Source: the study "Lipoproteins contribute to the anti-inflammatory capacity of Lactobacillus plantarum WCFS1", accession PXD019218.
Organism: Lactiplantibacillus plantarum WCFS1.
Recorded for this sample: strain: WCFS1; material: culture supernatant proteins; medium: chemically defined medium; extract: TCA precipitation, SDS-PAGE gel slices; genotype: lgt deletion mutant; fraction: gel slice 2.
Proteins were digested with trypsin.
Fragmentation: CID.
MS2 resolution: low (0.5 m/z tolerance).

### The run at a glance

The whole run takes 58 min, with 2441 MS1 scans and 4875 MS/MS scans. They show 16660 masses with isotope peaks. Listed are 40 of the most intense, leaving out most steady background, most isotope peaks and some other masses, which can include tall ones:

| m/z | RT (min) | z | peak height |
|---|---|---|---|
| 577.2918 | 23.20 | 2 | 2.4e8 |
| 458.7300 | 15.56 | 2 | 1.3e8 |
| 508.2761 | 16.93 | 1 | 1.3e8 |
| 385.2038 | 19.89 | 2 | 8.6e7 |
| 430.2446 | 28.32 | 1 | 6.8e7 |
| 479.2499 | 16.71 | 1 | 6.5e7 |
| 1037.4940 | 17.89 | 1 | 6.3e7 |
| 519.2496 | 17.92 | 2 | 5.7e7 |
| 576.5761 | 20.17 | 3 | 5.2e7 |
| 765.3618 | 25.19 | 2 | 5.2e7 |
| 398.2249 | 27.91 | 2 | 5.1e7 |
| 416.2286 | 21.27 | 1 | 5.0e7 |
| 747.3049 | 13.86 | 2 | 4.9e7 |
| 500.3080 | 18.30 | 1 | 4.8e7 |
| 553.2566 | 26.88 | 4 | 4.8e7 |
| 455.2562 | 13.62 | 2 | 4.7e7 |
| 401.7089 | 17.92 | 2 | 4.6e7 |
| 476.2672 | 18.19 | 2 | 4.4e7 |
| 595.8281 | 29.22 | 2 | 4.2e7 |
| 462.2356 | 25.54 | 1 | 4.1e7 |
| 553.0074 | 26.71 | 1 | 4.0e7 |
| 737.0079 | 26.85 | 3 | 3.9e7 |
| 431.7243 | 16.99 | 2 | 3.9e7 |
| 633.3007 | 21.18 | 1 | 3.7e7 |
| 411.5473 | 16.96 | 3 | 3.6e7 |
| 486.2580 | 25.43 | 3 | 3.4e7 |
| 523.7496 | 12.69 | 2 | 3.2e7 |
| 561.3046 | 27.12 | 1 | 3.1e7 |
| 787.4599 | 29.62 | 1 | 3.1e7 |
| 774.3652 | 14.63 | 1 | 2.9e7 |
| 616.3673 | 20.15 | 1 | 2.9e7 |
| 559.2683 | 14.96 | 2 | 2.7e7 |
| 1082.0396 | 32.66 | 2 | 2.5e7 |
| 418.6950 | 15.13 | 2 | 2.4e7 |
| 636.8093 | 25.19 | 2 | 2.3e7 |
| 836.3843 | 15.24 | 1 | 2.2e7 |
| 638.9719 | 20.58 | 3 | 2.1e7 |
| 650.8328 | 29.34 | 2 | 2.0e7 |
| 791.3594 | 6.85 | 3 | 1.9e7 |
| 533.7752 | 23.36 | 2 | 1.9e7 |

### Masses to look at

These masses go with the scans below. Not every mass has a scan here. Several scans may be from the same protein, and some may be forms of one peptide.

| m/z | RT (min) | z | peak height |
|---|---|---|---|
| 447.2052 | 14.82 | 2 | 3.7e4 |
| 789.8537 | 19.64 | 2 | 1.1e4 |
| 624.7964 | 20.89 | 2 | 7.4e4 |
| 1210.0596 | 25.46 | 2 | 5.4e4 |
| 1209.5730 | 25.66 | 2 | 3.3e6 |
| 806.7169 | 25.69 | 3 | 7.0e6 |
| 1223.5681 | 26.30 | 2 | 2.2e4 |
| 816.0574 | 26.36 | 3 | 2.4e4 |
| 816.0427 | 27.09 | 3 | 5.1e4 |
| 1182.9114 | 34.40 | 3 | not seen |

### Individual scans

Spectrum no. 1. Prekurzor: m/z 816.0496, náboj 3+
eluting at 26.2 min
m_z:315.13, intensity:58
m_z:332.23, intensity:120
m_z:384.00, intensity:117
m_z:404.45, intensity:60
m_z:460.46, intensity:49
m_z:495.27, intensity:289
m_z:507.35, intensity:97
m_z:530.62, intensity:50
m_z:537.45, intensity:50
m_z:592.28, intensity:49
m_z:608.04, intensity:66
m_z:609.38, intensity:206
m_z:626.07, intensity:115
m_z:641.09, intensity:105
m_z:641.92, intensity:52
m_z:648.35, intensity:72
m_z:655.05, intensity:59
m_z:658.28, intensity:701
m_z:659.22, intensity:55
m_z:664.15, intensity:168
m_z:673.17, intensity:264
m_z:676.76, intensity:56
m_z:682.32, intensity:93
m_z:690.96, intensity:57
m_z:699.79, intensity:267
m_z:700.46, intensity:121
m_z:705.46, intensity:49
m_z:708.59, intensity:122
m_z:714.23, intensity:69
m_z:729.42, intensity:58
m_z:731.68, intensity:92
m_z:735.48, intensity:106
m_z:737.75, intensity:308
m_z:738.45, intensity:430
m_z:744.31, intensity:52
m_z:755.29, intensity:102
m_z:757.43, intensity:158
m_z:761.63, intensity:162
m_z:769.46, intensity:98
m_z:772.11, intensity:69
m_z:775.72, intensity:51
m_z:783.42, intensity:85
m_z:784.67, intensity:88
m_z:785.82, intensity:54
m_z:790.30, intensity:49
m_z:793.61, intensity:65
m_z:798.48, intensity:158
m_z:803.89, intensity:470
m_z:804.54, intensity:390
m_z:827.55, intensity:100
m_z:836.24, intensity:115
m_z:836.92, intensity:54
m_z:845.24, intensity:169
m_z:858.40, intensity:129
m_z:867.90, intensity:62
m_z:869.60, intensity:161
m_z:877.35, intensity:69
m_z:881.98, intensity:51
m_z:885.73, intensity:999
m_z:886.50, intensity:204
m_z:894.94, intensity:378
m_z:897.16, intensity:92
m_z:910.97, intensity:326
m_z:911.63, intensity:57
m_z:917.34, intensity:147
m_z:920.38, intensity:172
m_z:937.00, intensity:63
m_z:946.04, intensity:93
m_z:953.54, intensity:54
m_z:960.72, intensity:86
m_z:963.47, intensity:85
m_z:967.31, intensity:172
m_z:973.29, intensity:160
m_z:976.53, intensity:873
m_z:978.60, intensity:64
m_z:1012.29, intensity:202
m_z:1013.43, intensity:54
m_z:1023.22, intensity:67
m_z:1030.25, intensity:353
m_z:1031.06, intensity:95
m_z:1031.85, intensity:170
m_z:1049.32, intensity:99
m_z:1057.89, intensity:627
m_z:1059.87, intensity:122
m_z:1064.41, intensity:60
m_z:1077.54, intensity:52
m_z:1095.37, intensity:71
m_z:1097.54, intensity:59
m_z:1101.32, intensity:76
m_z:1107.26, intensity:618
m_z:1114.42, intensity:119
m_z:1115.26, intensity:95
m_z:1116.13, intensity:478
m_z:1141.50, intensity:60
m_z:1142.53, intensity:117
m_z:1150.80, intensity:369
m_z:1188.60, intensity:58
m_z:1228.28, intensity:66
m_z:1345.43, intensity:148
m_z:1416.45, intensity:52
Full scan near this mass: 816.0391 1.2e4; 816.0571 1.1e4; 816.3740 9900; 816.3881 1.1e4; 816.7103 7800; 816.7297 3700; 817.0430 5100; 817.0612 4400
Peak identities: y3+ +NAK (332.23), y4+ +Y (495.27), y5+ +Y (658.28), y6+ +V (757.43), y7+ +T (858.40), y8+ +D (973.29), y9+ +G (1030.25), y11+ +SA (1188.60), y14++ +GTY (755.29), y15++ +V (804.54), y17++ +PS[Formyl] (910.97), y20++ +GNA (1031.85), y22++ +PA (1116.13), b4+ (384.00), b7+ +GNA (626.07), b12+ (1095.37), b14+ +YS (1345.43), b14++ (673.17), b15+ +A (1416.45), b16++ +G (737.75), b18++ +DT (845.24), b19++ +V (894.94), b20++ +Y (976.53), b21++ +Y (1057.89), b23++ +NA (1150.80), y3-NH3+ (315.13), b10-NH3+ (920.38), b12-H2O+ (1077.54), b15-H2O++ (699.79), b19-H2O++ (885.73), b23-H2O++ (1141.50), y5+ M+1 (659.22), y9+ M+1 (1031.06)
First choice: NTPAGNAPS[Formyl]VGTYSAGDTVYYNAK (85%)
Source protein: Cell wall hydrolase/muramidase (acm2, F9URD9)

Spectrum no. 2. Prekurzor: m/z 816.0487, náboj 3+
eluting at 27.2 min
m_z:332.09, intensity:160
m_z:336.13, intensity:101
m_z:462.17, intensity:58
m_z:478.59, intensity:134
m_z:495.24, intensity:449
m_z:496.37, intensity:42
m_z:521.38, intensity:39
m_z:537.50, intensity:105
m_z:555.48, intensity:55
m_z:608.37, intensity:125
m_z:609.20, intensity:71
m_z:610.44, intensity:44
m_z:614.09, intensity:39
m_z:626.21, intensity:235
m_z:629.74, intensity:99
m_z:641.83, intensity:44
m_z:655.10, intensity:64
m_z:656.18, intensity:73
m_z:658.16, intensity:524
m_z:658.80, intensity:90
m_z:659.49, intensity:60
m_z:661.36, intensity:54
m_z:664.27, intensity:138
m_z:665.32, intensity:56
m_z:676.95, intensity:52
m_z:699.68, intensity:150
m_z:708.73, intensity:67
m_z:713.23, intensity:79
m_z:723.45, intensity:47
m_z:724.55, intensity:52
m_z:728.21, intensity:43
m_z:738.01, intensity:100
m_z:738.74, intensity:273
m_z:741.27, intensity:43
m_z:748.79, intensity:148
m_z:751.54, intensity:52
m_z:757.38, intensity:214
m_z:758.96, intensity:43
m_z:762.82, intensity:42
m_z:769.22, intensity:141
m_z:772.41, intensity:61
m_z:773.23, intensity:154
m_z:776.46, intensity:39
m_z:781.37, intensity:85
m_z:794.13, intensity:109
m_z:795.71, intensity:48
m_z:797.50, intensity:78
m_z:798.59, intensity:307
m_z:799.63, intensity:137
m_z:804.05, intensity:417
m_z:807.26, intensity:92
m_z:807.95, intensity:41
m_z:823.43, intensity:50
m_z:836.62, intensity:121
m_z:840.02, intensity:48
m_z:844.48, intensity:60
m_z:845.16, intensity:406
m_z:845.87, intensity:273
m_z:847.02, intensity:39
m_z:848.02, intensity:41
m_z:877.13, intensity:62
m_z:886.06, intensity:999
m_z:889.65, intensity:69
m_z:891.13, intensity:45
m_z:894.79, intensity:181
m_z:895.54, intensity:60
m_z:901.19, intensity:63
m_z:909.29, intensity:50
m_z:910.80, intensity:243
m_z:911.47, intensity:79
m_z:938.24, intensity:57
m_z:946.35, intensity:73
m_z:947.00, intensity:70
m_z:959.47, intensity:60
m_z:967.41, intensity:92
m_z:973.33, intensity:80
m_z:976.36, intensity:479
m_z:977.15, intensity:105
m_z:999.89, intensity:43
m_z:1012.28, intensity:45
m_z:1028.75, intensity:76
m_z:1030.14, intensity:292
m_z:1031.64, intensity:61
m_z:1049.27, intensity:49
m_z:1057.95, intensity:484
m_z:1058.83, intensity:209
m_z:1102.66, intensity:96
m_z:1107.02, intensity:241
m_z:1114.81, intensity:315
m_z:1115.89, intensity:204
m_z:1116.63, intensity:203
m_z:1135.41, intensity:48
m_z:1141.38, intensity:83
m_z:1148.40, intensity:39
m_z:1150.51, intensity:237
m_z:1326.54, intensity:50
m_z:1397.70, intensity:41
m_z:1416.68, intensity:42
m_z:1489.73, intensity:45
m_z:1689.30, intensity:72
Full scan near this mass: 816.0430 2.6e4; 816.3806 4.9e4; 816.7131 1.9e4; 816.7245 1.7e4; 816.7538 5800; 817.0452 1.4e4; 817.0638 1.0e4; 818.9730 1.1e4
Peak identities: y3+ +NAK (332.09), y4+ +Y (495.24), y5+ +Y (658.16), y6+ +V (757.38), y8+ +DT (973.33), y14++ (769.22), y17++ +PSV (910.80), y18++ +A (946.35), b7+ (626.21), b8+ +P (723.45), b10+ +SV (909.29), b13++ +GT[Formyl]Y (629.74), b15+ +SA (1416.68), b15++ (708.73), b18++ +GDT (845.16), b19++ +V (894.79), b20++ +Y (976.36), b21++ +Y (1057.95), b22++ +N (1114.81), b23++ +A (1150.51), y22-H2O++ (1107.02), b14-H2O++ (664.27), b15-H2O++ (699.68), b19-H2O++ (886.06), b20-H2O++ (967.41), b23-H2O++ (1141.38), y4+ M+1 (496.37)
First choice: NTPAGNAPSVGT[Formyl]YSAGDTVYYNAK (50%) or NTPAGNAPSVGTYS[Formyl]AGDTVYYNAK (25%)
The peaks do not settle the modification site.
Source protein: Cell wall hydrolase/muramidase (acm2, F9URD9), if the peptide is right

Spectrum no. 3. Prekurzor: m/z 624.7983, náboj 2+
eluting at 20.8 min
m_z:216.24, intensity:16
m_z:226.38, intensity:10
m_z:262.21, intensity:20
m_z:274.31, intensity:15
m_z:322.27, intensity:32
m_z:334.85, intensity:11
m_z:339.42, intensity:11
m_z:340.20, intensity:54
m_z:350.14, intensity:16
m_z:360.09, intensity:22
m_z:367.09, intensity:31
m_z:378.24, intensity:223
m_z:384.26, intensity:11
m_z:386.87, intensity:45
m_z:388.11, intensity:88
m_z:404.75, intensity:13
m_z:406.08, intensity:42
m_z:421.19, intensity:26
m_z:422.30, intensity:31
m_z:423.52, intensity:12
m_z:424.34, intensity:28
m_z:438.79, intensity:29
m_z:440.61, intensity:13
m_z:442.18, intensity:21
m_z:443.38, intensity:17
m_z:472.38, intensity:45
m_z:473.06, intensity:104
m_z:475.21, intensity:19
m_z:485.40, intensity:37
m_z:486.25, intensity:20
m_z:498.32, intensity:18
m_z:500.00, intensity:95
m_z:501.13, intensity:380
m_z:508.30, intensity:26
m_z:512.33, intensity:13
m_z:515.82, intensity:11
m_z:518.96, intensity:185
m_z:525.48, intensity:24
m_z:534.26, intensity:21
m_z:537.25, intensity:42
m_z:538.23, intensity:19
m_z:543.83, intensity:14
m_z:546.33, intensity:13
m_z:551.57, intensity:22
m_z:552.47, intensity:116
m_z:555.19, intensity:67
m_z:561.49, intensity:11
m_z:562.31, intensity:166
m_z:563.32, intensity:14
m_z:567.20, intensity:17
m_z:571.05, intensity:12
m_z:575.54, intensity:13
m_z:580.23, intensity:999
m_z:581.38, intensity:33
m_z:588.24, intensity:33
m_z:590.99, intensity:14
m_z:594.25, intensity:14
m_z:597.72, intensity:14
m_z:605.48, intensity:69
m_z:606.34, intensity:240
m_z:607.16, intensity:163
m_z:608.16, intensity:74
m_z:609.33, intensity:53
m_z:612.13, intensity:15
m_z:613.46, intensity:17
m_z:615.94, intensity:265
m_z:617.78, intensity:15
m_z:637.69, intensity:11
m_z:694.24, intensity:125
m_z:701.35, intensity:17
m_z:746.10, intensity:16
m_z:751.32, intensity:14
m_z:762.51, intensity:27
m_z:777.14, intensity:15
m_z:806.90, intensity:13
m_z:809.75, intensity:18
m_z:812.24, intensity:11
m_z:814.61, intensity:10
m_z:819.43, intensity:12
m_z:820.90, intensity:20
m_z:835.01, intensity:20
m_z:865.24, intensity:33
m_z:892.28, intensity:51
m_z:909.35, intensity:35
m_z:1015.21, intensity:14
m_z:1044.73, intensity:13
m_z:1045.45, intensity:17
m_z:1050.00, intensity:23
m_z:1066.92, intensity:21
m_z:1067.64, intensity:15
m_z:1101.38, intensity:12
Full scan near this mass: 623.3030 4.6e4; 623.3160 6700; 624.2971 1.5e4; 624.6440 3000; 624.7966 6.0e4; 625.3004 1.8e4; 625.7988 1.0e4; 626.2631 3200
Peak identities: y3+ +GTY (340.20), y7+ (694.24), y9+ +GN (865.24), b6+ (555.19), b10+ (909.35), y4-H2O+ (421.19), b4-NH3+ (367.09), b6-H2O+ (537.25), b10-NH3+ (892.28), precursor-H2O++ (615.94)
First choice: NTPAGNAPSVGTY (99%)
Source protein: Cell wall hydrolase/muramidase (acm2, F9URD9)

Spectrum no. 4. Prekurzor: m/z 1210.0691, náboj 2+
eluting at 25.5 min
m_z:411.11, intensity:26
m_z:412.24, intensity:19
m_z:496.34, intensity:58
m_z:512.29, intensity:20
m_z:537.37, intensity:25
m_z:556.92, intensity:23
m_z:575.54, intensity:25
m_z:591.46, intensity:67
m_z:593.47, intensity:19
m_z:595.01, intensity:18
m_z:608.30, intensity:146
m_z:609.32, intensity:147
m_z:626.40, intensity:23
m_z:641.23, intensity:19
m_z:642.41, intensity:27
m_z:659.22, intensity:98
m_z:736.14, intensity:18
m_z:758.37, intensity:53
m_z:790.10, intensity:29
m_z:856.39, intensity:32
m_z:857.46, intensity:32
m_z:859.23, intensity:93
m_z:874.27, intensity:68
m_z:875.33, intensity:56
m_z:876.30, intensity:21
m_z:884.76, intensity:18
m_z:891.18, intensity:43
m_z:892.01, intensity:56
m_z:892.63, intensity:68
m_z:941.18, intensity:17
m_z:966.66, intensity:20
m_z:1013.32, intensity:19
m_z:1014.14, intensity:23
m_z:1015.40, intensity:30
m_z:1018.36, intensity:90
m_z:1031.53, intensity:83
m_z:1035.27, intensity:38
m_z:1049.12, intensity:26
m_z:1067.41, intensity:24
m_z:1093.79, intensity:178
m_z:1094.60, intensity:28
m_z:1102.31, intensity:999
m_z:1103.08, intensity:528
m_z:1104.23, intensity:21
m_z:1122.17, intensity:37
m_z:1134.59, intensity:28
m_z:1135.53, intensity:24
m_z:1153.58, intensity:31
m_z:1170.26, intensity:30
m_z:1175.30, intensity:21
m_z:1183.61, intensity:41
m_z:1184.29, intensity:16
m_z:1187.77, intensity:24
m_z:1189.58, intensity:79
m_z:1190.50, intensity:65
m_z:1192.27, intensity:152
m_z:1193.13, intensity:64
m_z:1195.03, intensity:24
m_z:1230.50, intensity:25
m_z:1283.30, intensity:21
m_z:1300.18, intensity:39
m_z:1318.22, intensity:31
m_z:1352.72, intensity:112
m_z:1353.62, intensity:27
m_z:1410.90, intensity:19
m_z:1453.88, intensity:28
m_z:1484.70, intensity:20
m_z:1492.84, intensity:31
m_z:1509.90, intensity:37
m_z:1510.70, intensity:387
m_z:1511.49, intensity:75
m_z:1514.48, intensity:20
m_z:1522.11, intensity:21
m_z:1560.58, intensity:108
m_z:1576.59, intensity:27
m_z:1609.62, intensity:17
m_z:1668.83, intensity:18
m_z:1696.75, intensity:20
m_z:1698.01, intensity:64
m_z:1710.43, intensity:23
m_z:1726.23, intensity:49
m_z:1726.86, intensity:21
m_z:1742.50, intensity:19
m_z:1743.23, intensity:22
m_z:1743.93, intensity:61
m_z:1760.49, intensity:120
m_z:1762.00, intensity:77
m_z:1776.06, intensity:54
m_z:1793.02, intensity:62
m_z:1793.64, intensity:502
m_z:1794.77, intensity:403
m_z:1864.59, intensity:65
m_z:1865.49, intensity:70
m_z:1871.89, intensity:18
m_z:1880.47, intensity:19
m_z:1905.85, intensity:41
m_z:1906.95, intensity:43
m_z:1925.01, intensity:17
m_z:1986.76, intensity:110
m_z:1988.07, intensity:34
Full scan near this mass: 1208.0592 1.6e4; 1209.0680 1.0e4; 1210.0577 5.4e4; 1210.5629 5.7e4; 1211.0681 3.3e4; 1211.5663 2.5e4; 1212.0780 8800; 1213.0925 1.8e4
Peak identities: y4+ (496.34), y5+ +Y (659.22), y6+ +V (758.37), y7+ +T (859.23), y9+ +GD (1031.53), y10+ +A (1102.31), y11+ +S (1189.58), y12+ +Y (1352.72), y14+ +GT (1510.70), y17+ +PSV (1793.64), y20++ +GNA (1018.36), b7+ (626.40), b12+ (1067.41), b13+ +Y (1230.50), b17+ (1560.58), b19+ +TV (1760.49), y5-H2O+ (641.23), b7-H2O+ (608.30), b7-NH3+ (609.32), b20-H2O+ (1905.85), y22-H2O++ or y22-NH3++ (1093.79), y11+ M+1 (1190.50), y12+ M+1 (1353.62), y17+ M+1 (1794.77), b20-H2O+ M+1 (1906.95)
First choice: NTPAGNAPSVGTYSAGDTVYYN[Deamidated]AK (95%)
Source protein: Cell wall hydrolase/muramidase (acm2, F9URD9)

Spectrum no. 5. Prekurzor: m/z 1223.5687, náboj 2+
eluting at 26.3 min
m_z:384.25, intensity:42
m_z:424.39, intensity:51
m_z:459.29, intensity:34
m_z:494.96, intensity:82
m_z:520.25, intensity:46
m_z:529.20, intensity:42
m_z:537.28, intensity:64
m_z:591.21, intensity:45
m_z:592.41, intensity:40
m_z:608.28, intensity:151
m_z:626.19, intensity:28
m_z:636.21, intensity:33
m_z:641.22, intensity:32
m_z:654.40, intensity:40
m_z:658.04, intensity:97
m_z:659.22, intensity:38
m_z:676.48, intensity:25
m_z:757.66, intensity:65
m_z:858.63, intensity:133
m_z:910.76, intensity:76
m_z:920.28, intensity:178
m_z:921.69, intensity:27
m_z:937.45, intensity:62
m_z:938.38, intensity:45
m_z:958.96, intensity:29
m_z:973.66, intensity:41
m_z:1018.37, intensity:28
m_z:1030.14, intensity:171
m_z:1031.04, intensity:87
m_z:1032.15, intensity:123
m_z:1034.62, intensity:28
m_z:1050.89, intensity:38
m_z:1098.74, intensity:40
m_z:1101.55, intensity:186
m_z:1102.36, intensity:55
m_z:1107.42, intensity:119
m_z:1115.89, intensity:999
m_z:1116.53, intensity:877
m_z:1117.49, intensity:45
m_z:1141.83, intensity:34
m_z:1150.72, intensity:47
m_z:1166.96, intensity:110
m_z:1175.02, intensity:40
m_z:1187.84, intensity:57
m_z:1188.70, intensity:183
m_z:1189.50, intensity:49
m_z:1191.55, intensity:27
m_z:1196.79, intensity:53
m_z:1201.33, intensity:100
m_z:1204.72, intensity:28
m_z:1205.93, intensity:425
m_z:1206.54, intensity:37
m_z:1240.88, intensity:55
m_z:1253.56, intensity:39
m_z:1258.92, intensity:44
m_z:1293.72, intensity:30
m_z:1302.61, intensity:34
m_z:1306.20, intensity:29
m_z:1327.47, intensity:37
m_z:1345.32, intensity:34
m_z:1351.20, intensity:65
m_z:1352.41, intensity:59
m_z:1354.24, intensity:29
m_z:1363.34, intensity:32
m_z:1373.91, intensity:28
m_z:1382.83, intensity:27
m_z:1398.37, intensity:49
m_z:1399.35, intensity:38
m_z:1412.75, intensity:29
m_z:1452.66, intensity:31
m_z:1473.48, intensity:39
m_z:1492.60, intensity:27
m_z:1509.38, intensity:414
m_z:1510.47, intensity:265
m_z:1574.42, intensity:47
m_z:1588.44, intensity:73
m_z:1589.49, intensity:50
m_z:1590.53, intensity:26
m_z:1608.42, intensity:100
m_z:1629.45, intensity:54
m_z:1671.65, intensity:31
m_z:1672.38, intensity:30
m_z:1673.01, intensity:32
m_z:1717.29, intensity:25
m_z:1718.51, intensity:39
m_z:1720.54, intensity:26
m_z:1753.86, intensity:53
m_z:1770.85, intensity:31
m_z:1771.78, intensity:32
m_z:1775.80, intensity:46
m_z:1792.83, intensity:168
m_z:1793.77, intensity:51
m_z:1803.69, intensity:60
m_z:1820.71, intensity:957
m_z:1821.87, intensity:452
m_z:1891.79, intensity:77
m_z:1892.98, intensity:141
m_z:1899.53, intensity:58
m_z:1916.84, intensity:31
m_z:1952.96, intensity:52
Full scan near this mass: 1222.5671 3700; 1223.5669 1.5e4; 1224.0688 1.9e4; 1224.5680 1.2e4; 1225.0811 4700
Same neutral mass as scan 1, in a different charge state and at about the same time. The peaks in common include that scan's b14+, y4+, y5+, y9+, y11+, y17++, y20++ and y22++.
Peak identities: y4+ (494.96), y5+ +Y (658.04), y9+ (1030.14), y10+ +A (1101.55), y11+ +S (1188.70), y14+ +GTY (1509.38), y15+ +V (1608.42), y17+ +PS[Formyl] (1820.71), y17++ (910.76), y18+ +A (1891.79), y20++ +GN (1032.15), y22++ +PA (1115.89), y23++ +T (1166.96), b7+ (626.19), b14+ (1345.32), b16+ +AG (1473.48), b17+ +D (1588.44), y17-NH3+ (1803.69), b7-H2O+ (608.28), b10-NH3+ (920.28), b14-H2O+ (1327.47), b15-H2O+ (1398.37), b18-H2O+ (1671.65), y22-H2O++ or y22-NH3++ (1107.42), y5+ M+1 (659.22), y9+ M+1 (1031.04), y10+ M+1 (1102.36), y14+ M+1 (1510.47), b17+ M+1 (1589.49), y17+ M+1 (1821.87)
First choice: NTPAGNAPS[Formyl]VGTYSAGDTVYYNAK (85%)
Source protein: Cell wall hydrolase/muramidase (acm2, F9URD9)

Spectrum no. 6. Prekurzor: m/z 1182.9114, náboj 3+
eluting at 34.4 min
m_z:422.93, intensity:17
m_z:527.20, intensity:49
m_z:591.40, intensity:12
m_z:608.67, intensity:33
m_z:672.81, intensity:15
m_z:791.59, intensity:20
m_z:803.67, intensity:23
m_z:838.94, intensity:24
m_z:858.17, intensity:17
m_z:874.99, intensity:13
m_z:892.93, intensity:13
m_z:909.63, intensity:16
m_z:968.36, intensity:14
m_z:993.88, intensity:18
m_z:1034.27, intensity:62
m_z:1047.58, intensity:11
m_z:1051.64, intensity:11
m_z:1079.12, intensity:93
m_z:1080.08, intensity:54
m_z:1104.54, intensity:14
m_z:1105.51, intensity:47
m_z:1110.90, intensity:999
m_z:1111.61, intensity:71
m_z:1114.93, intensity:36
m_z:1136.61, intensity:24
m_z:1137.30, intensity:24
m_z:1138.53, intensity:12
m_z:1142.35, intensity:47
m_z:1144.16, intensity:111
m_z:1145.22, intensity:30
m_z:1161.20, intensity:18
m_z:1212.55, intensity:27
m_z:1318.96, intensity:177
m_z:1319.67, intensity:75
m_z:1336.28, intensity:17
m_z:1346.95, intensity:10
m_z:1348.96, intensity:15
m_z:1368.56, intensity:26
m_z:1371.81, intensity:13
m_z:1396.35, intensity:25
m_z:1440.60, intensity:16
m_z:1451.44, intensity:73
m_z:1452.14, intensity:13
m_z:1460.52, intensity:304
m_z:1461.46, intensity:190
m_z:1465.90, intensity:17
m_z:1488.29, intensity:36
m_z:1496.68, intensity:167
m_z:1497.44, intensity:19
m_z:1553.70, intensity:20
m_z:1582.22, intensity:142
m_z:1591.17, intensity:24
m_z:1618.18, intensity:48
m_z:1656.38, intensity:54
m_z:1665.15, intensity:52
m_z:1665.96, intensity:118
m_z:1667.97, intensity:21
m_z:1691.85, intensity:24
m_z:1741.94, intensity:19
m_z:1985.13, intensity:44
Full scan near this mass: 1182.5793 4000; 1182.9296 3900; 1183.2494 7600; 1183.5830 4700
Peak identities: y13+ (1460.52), y24++ (1319.67), y28++ (1496.68), y30++ +GN (1582.22), y31++ +A (1618.18), y31+++ (1079.12), y32++ +P (1665.96), y32+++ (1110.90), b23++ (1137.30), b13-H2O+ (1212.55), a6+ (527.20)
First choice: NTPAGNAPSVGTYSAGDTVYYN[Deamidated]AKVTAN[Deamidated]GQTWLR (45%) or NTPAGNAPSVGTYSAGDTVYYNAKVTAN[Deamidated]GQ[Deamidated]TWLR (15%) or NTPAGNAPSVGTYSAGDTVYYNAKVTAN[Deamidated]GQTWLR picked at isotope +1 (15%)
Source protein: Cell wall hydrolase/muramidase (acm2, F9URD9), if the peptide is right

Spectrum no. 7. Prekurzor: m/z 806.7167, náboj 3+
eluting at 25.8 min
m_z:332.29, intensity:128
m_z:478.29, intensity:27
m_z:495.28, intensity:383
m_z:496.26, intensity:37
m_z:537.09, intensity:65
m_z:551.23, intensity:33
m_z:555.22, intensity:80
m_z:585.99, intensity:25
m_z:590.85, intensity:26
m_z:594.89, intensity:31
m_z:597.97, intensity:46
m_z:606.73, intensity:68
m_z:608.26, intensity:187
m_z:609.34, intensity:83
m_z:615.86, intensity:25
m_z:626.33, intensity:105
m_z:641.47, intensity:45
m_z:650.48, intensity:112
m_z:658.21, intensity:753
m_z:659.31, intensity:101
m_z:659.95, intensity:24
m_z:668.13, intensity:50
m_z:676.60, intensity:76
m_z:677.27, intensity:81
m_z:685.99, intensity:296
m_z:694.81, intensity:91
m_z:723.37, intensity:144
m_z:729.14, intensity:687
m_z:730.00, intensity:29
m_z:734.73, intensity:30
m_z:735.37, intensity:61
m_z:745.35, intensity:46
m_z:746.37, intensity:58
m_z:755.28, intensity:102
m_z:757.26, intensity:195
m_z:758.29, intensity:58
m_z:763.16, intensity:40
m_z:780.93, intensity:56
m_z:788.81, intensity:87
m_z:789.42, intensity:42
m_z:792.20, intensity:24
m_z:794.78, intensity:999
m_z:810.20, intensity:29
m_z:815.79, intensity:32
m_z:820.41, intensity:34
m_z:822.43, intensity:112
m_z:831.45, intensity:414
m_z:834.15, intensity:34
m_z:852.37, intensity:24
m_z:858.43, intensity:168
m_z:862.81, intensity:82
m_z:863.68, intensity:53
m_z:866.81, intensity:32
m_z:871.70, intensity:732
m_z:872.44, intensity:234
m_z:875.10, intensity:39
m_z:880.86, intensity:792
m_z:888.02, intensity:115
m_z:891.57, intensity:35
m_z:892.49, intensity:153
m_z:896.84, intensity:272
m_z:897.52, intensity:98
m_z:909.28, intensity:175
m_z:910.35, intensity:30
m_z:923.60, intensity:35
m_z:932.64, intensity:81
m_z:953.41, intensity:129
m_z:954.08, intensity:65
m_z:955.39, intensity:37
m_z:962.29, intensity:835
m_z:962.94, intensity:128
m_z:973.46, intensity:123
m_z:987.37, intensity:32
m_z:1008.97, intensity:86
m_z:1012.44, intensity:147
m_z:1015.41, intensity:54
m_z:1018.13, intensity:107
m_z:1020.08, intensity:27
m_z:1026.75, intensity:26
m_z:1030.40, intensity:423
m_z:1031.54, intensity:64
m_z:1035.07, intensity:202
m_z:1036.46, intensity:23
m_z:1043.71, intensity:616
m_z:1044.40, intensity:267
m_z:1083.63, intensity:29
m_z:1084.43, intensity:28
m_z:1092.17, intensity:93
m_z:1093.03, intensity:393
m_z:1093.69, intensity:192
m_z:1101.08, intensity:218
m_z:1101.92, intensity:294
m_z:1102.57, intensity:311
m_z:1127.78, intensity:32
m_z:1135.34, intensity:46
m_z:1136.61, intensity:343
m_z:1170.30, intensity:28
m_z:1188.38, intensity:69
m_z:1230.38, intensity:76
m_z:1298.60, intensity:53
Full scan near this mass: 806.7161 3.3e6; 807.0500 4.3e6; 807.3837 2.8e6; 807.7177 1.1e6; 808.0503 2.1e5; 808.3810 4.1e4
Relative to scan 4, the neutral mass is about 1.00 Da lighter. Recurring here: that scan's b7+, b13+ and y20++.
Peak identities: y3+ +NAK (332.29), y4+ +Y (495.28), y5+ +Y (658.21), y6+ +V (757.26), y7+ +T (858.43), y8+ +D (973.46), y9+ +G (1030.40), y11+ +SA (1188.38), y14++ +GTY (755.28), y17++ +PSV (896.84), y18++ +A (932.64), y20++ +GN (1018.13), y22++ +PA (1101.92), b6+ (555.22), b7+ +A (626.33), b9+ +PS (810.20), b10+ +V (909.28), b13+ +GTY (1230.38), b15++ +SA (694.81), b18++ +GDT (831.45), b19++ +V (880.86), b20++ +Y (962.29), b21++ +Y (1043.71), b22++ +N (1101.08), b23++ +A (1136.61), y8-H2O+ (955.39), y9-H2O+ (1012.44), y17-H2O++ (888.02), y20-H2O++ (1008.97), b7-H2O+ (608.26), b14-H2O++ (650.48), b15-H2O++ (685.99), b18-H2O++ (822.43), b19-H2O++ (871.70), b20-H2O++ (953.41), b21-H2O++ (1035.07), b22-H2O++ (1092.17), b16++ or b8+ (723.37), y4+ M+1 (496.26), b7-H2O+ M+1 (609.34), y6+ M+1 (758.29), b10+ M+1 (910.35), y9+ M+1 (1031.54)
First choice: NTPAGNAPSVGTYSAGDTVYYNAK (99%)
Source protein: Cell wall hydrolase/muramidase (acm2, F9URD9)

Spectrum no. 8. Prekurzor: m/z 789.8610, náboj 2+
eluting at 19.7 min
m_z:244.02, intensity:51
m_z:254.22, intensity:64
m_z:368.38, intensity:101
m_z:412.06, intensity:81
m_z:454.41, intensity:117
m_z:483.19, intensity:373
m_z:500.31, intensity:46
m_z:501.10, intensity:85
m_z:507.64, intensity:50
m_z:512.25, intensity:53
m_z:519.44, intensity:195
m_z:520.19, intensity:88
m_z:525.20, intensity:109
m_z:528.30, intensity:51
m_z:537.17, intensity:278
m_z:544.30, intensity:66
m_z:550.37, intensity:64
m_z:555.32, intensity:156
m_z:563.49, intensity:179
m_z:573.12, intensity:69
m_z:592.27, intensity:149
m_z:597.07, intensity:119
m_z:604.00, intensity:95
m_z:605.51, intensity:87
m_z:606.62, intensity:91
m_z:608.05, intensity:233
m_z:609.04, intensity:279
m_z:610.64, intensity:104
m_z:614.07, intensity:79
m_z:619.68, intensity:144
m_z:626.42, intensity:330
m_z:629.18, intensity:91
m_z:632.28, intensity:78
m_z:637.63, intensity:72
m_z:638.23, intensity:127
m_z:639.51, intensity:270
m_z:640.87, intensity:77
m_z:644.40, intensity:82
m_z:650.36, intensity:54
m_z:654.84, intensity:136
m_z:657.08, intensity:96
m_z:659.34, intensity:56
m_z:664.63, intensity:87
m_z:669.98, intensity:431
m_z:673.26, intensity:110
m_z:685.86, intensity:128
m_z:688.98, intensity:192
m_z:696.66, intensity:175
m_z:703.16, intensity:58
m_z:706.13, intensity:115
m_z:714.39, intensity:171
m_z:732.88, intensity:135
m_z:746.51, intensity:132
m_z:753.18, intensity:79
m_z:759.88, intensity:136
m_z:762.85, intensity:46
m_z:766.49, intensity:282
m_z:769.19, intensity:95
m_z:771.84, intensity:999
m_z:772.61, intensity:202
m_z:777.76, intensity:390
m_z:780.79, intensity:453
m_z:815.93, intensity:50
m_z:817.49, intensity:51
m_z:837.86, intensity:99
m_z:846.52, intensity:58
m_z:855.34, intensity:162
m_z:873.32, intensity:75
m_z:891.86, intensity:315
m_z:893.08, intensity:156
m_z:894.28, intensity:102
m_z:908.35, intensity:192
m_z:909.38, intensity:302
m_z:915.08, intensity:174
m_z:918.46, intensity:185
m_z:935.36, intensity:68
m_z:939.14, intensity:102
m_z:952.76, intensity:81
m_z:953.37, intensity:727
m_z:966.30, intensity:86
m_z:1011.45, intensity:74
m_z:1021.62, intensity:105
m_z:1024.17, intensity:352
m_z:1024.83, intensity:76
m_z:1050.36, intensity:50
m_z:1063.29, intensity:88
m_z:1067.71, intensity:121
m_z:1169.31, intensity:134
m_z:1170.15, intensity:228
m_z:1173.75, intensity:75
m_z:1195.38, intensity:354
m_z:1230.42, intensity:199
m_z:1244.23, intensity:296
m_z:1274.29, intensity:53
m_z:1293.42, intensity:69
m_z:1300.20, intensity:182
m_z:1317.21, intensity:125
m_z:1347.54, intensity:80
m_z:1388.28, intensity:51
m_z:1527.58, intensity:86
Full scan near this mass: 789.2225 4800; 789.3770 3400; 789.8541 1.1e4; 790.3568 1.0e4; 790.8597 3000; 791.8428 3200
Against scan 3, the neutral mass is about 330.13 Da heavier. Shared peaks include scan 3's b6+ and b10+. Shifted by that mass: that scan's y3+ to 669.98 (y7+ here), y7+ to 1024.17 (y11+ here), y9+ to 1195.38 (y13+ here).
Peak identities: y5+ (512.25), y7+ +GT (669.98), y8+ +V (769.19), y10+ +PS (953.37), y11+ +A (1024.17), y13+ +GN (1195.38), b6+ (555.32), b7+ +A (626.42), b10+ +PSV (909.38), b11+ +G (966.30), b13+ +TY (1230.42), y3-H2O+ (244.02), y10-H2O+ (935.36), b6-H2O+ (537.17), b7-H2O+ (608.05), b7-NH3+ (609.04), b8-NH3+ (706.13), b12-NH3+ (1050.36), precursor-H2O++ (780.79)
First choice: NTPAGNAPSVGTYSAGD (99%)
Source protein: Cell wall hydrolase/muramidase (acm2, F9URD9)

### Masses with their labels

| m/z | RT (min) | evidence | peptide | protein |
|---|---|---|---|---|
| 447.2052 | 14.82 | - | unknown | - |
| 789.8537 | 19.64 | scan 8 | NTPAGNAPSVGTYSAGD | acm2 |
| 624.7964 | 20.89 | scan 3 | NTPAGNAPSVGTY | acm2 |
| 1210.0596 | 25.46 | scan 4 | NTPAGNAPSVGTYSAGDTVYYN[Deamidated]AK | acm2 |
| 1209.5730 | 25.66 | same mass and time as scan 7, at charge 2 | NTPAGNAPSVGTYSAGDTVYYNAK | acm2 |
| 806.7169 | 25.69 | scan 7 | NTPAGNAPSVGTYSAGDTVYYNAK | acm2 |
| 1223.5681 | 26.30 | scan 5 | NTPAGNAPS[Formyl]VGTYSAGDTVYYNAK | acm2 |
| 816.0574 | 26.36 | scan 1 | NTPAGNAPS[Formyl]VGTYSAGDTVYYNAK | acm2 |
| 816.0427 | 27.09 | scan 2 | NTPAGNAPSVGT[Formyl]YSAGDTVYYNAK (only a guess) | acm2, if the peptide is right |
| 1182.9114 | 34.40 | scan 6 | NTPAGNAPSVGTYSAGDTVYYN[Deamidated]AKVTAN[Deamidated]GQTWLR (only a guess) | acm2, if the peptide is right |

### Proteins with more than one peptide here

- Scans 1, 3, 4, 5, 7 and 8: 3 peptides of Cell wall hydrolase/muramidase (acm2, F9URD9). These scans cover residues 659-682 of its 785 residues. Scans 2 and 6 may belong here too.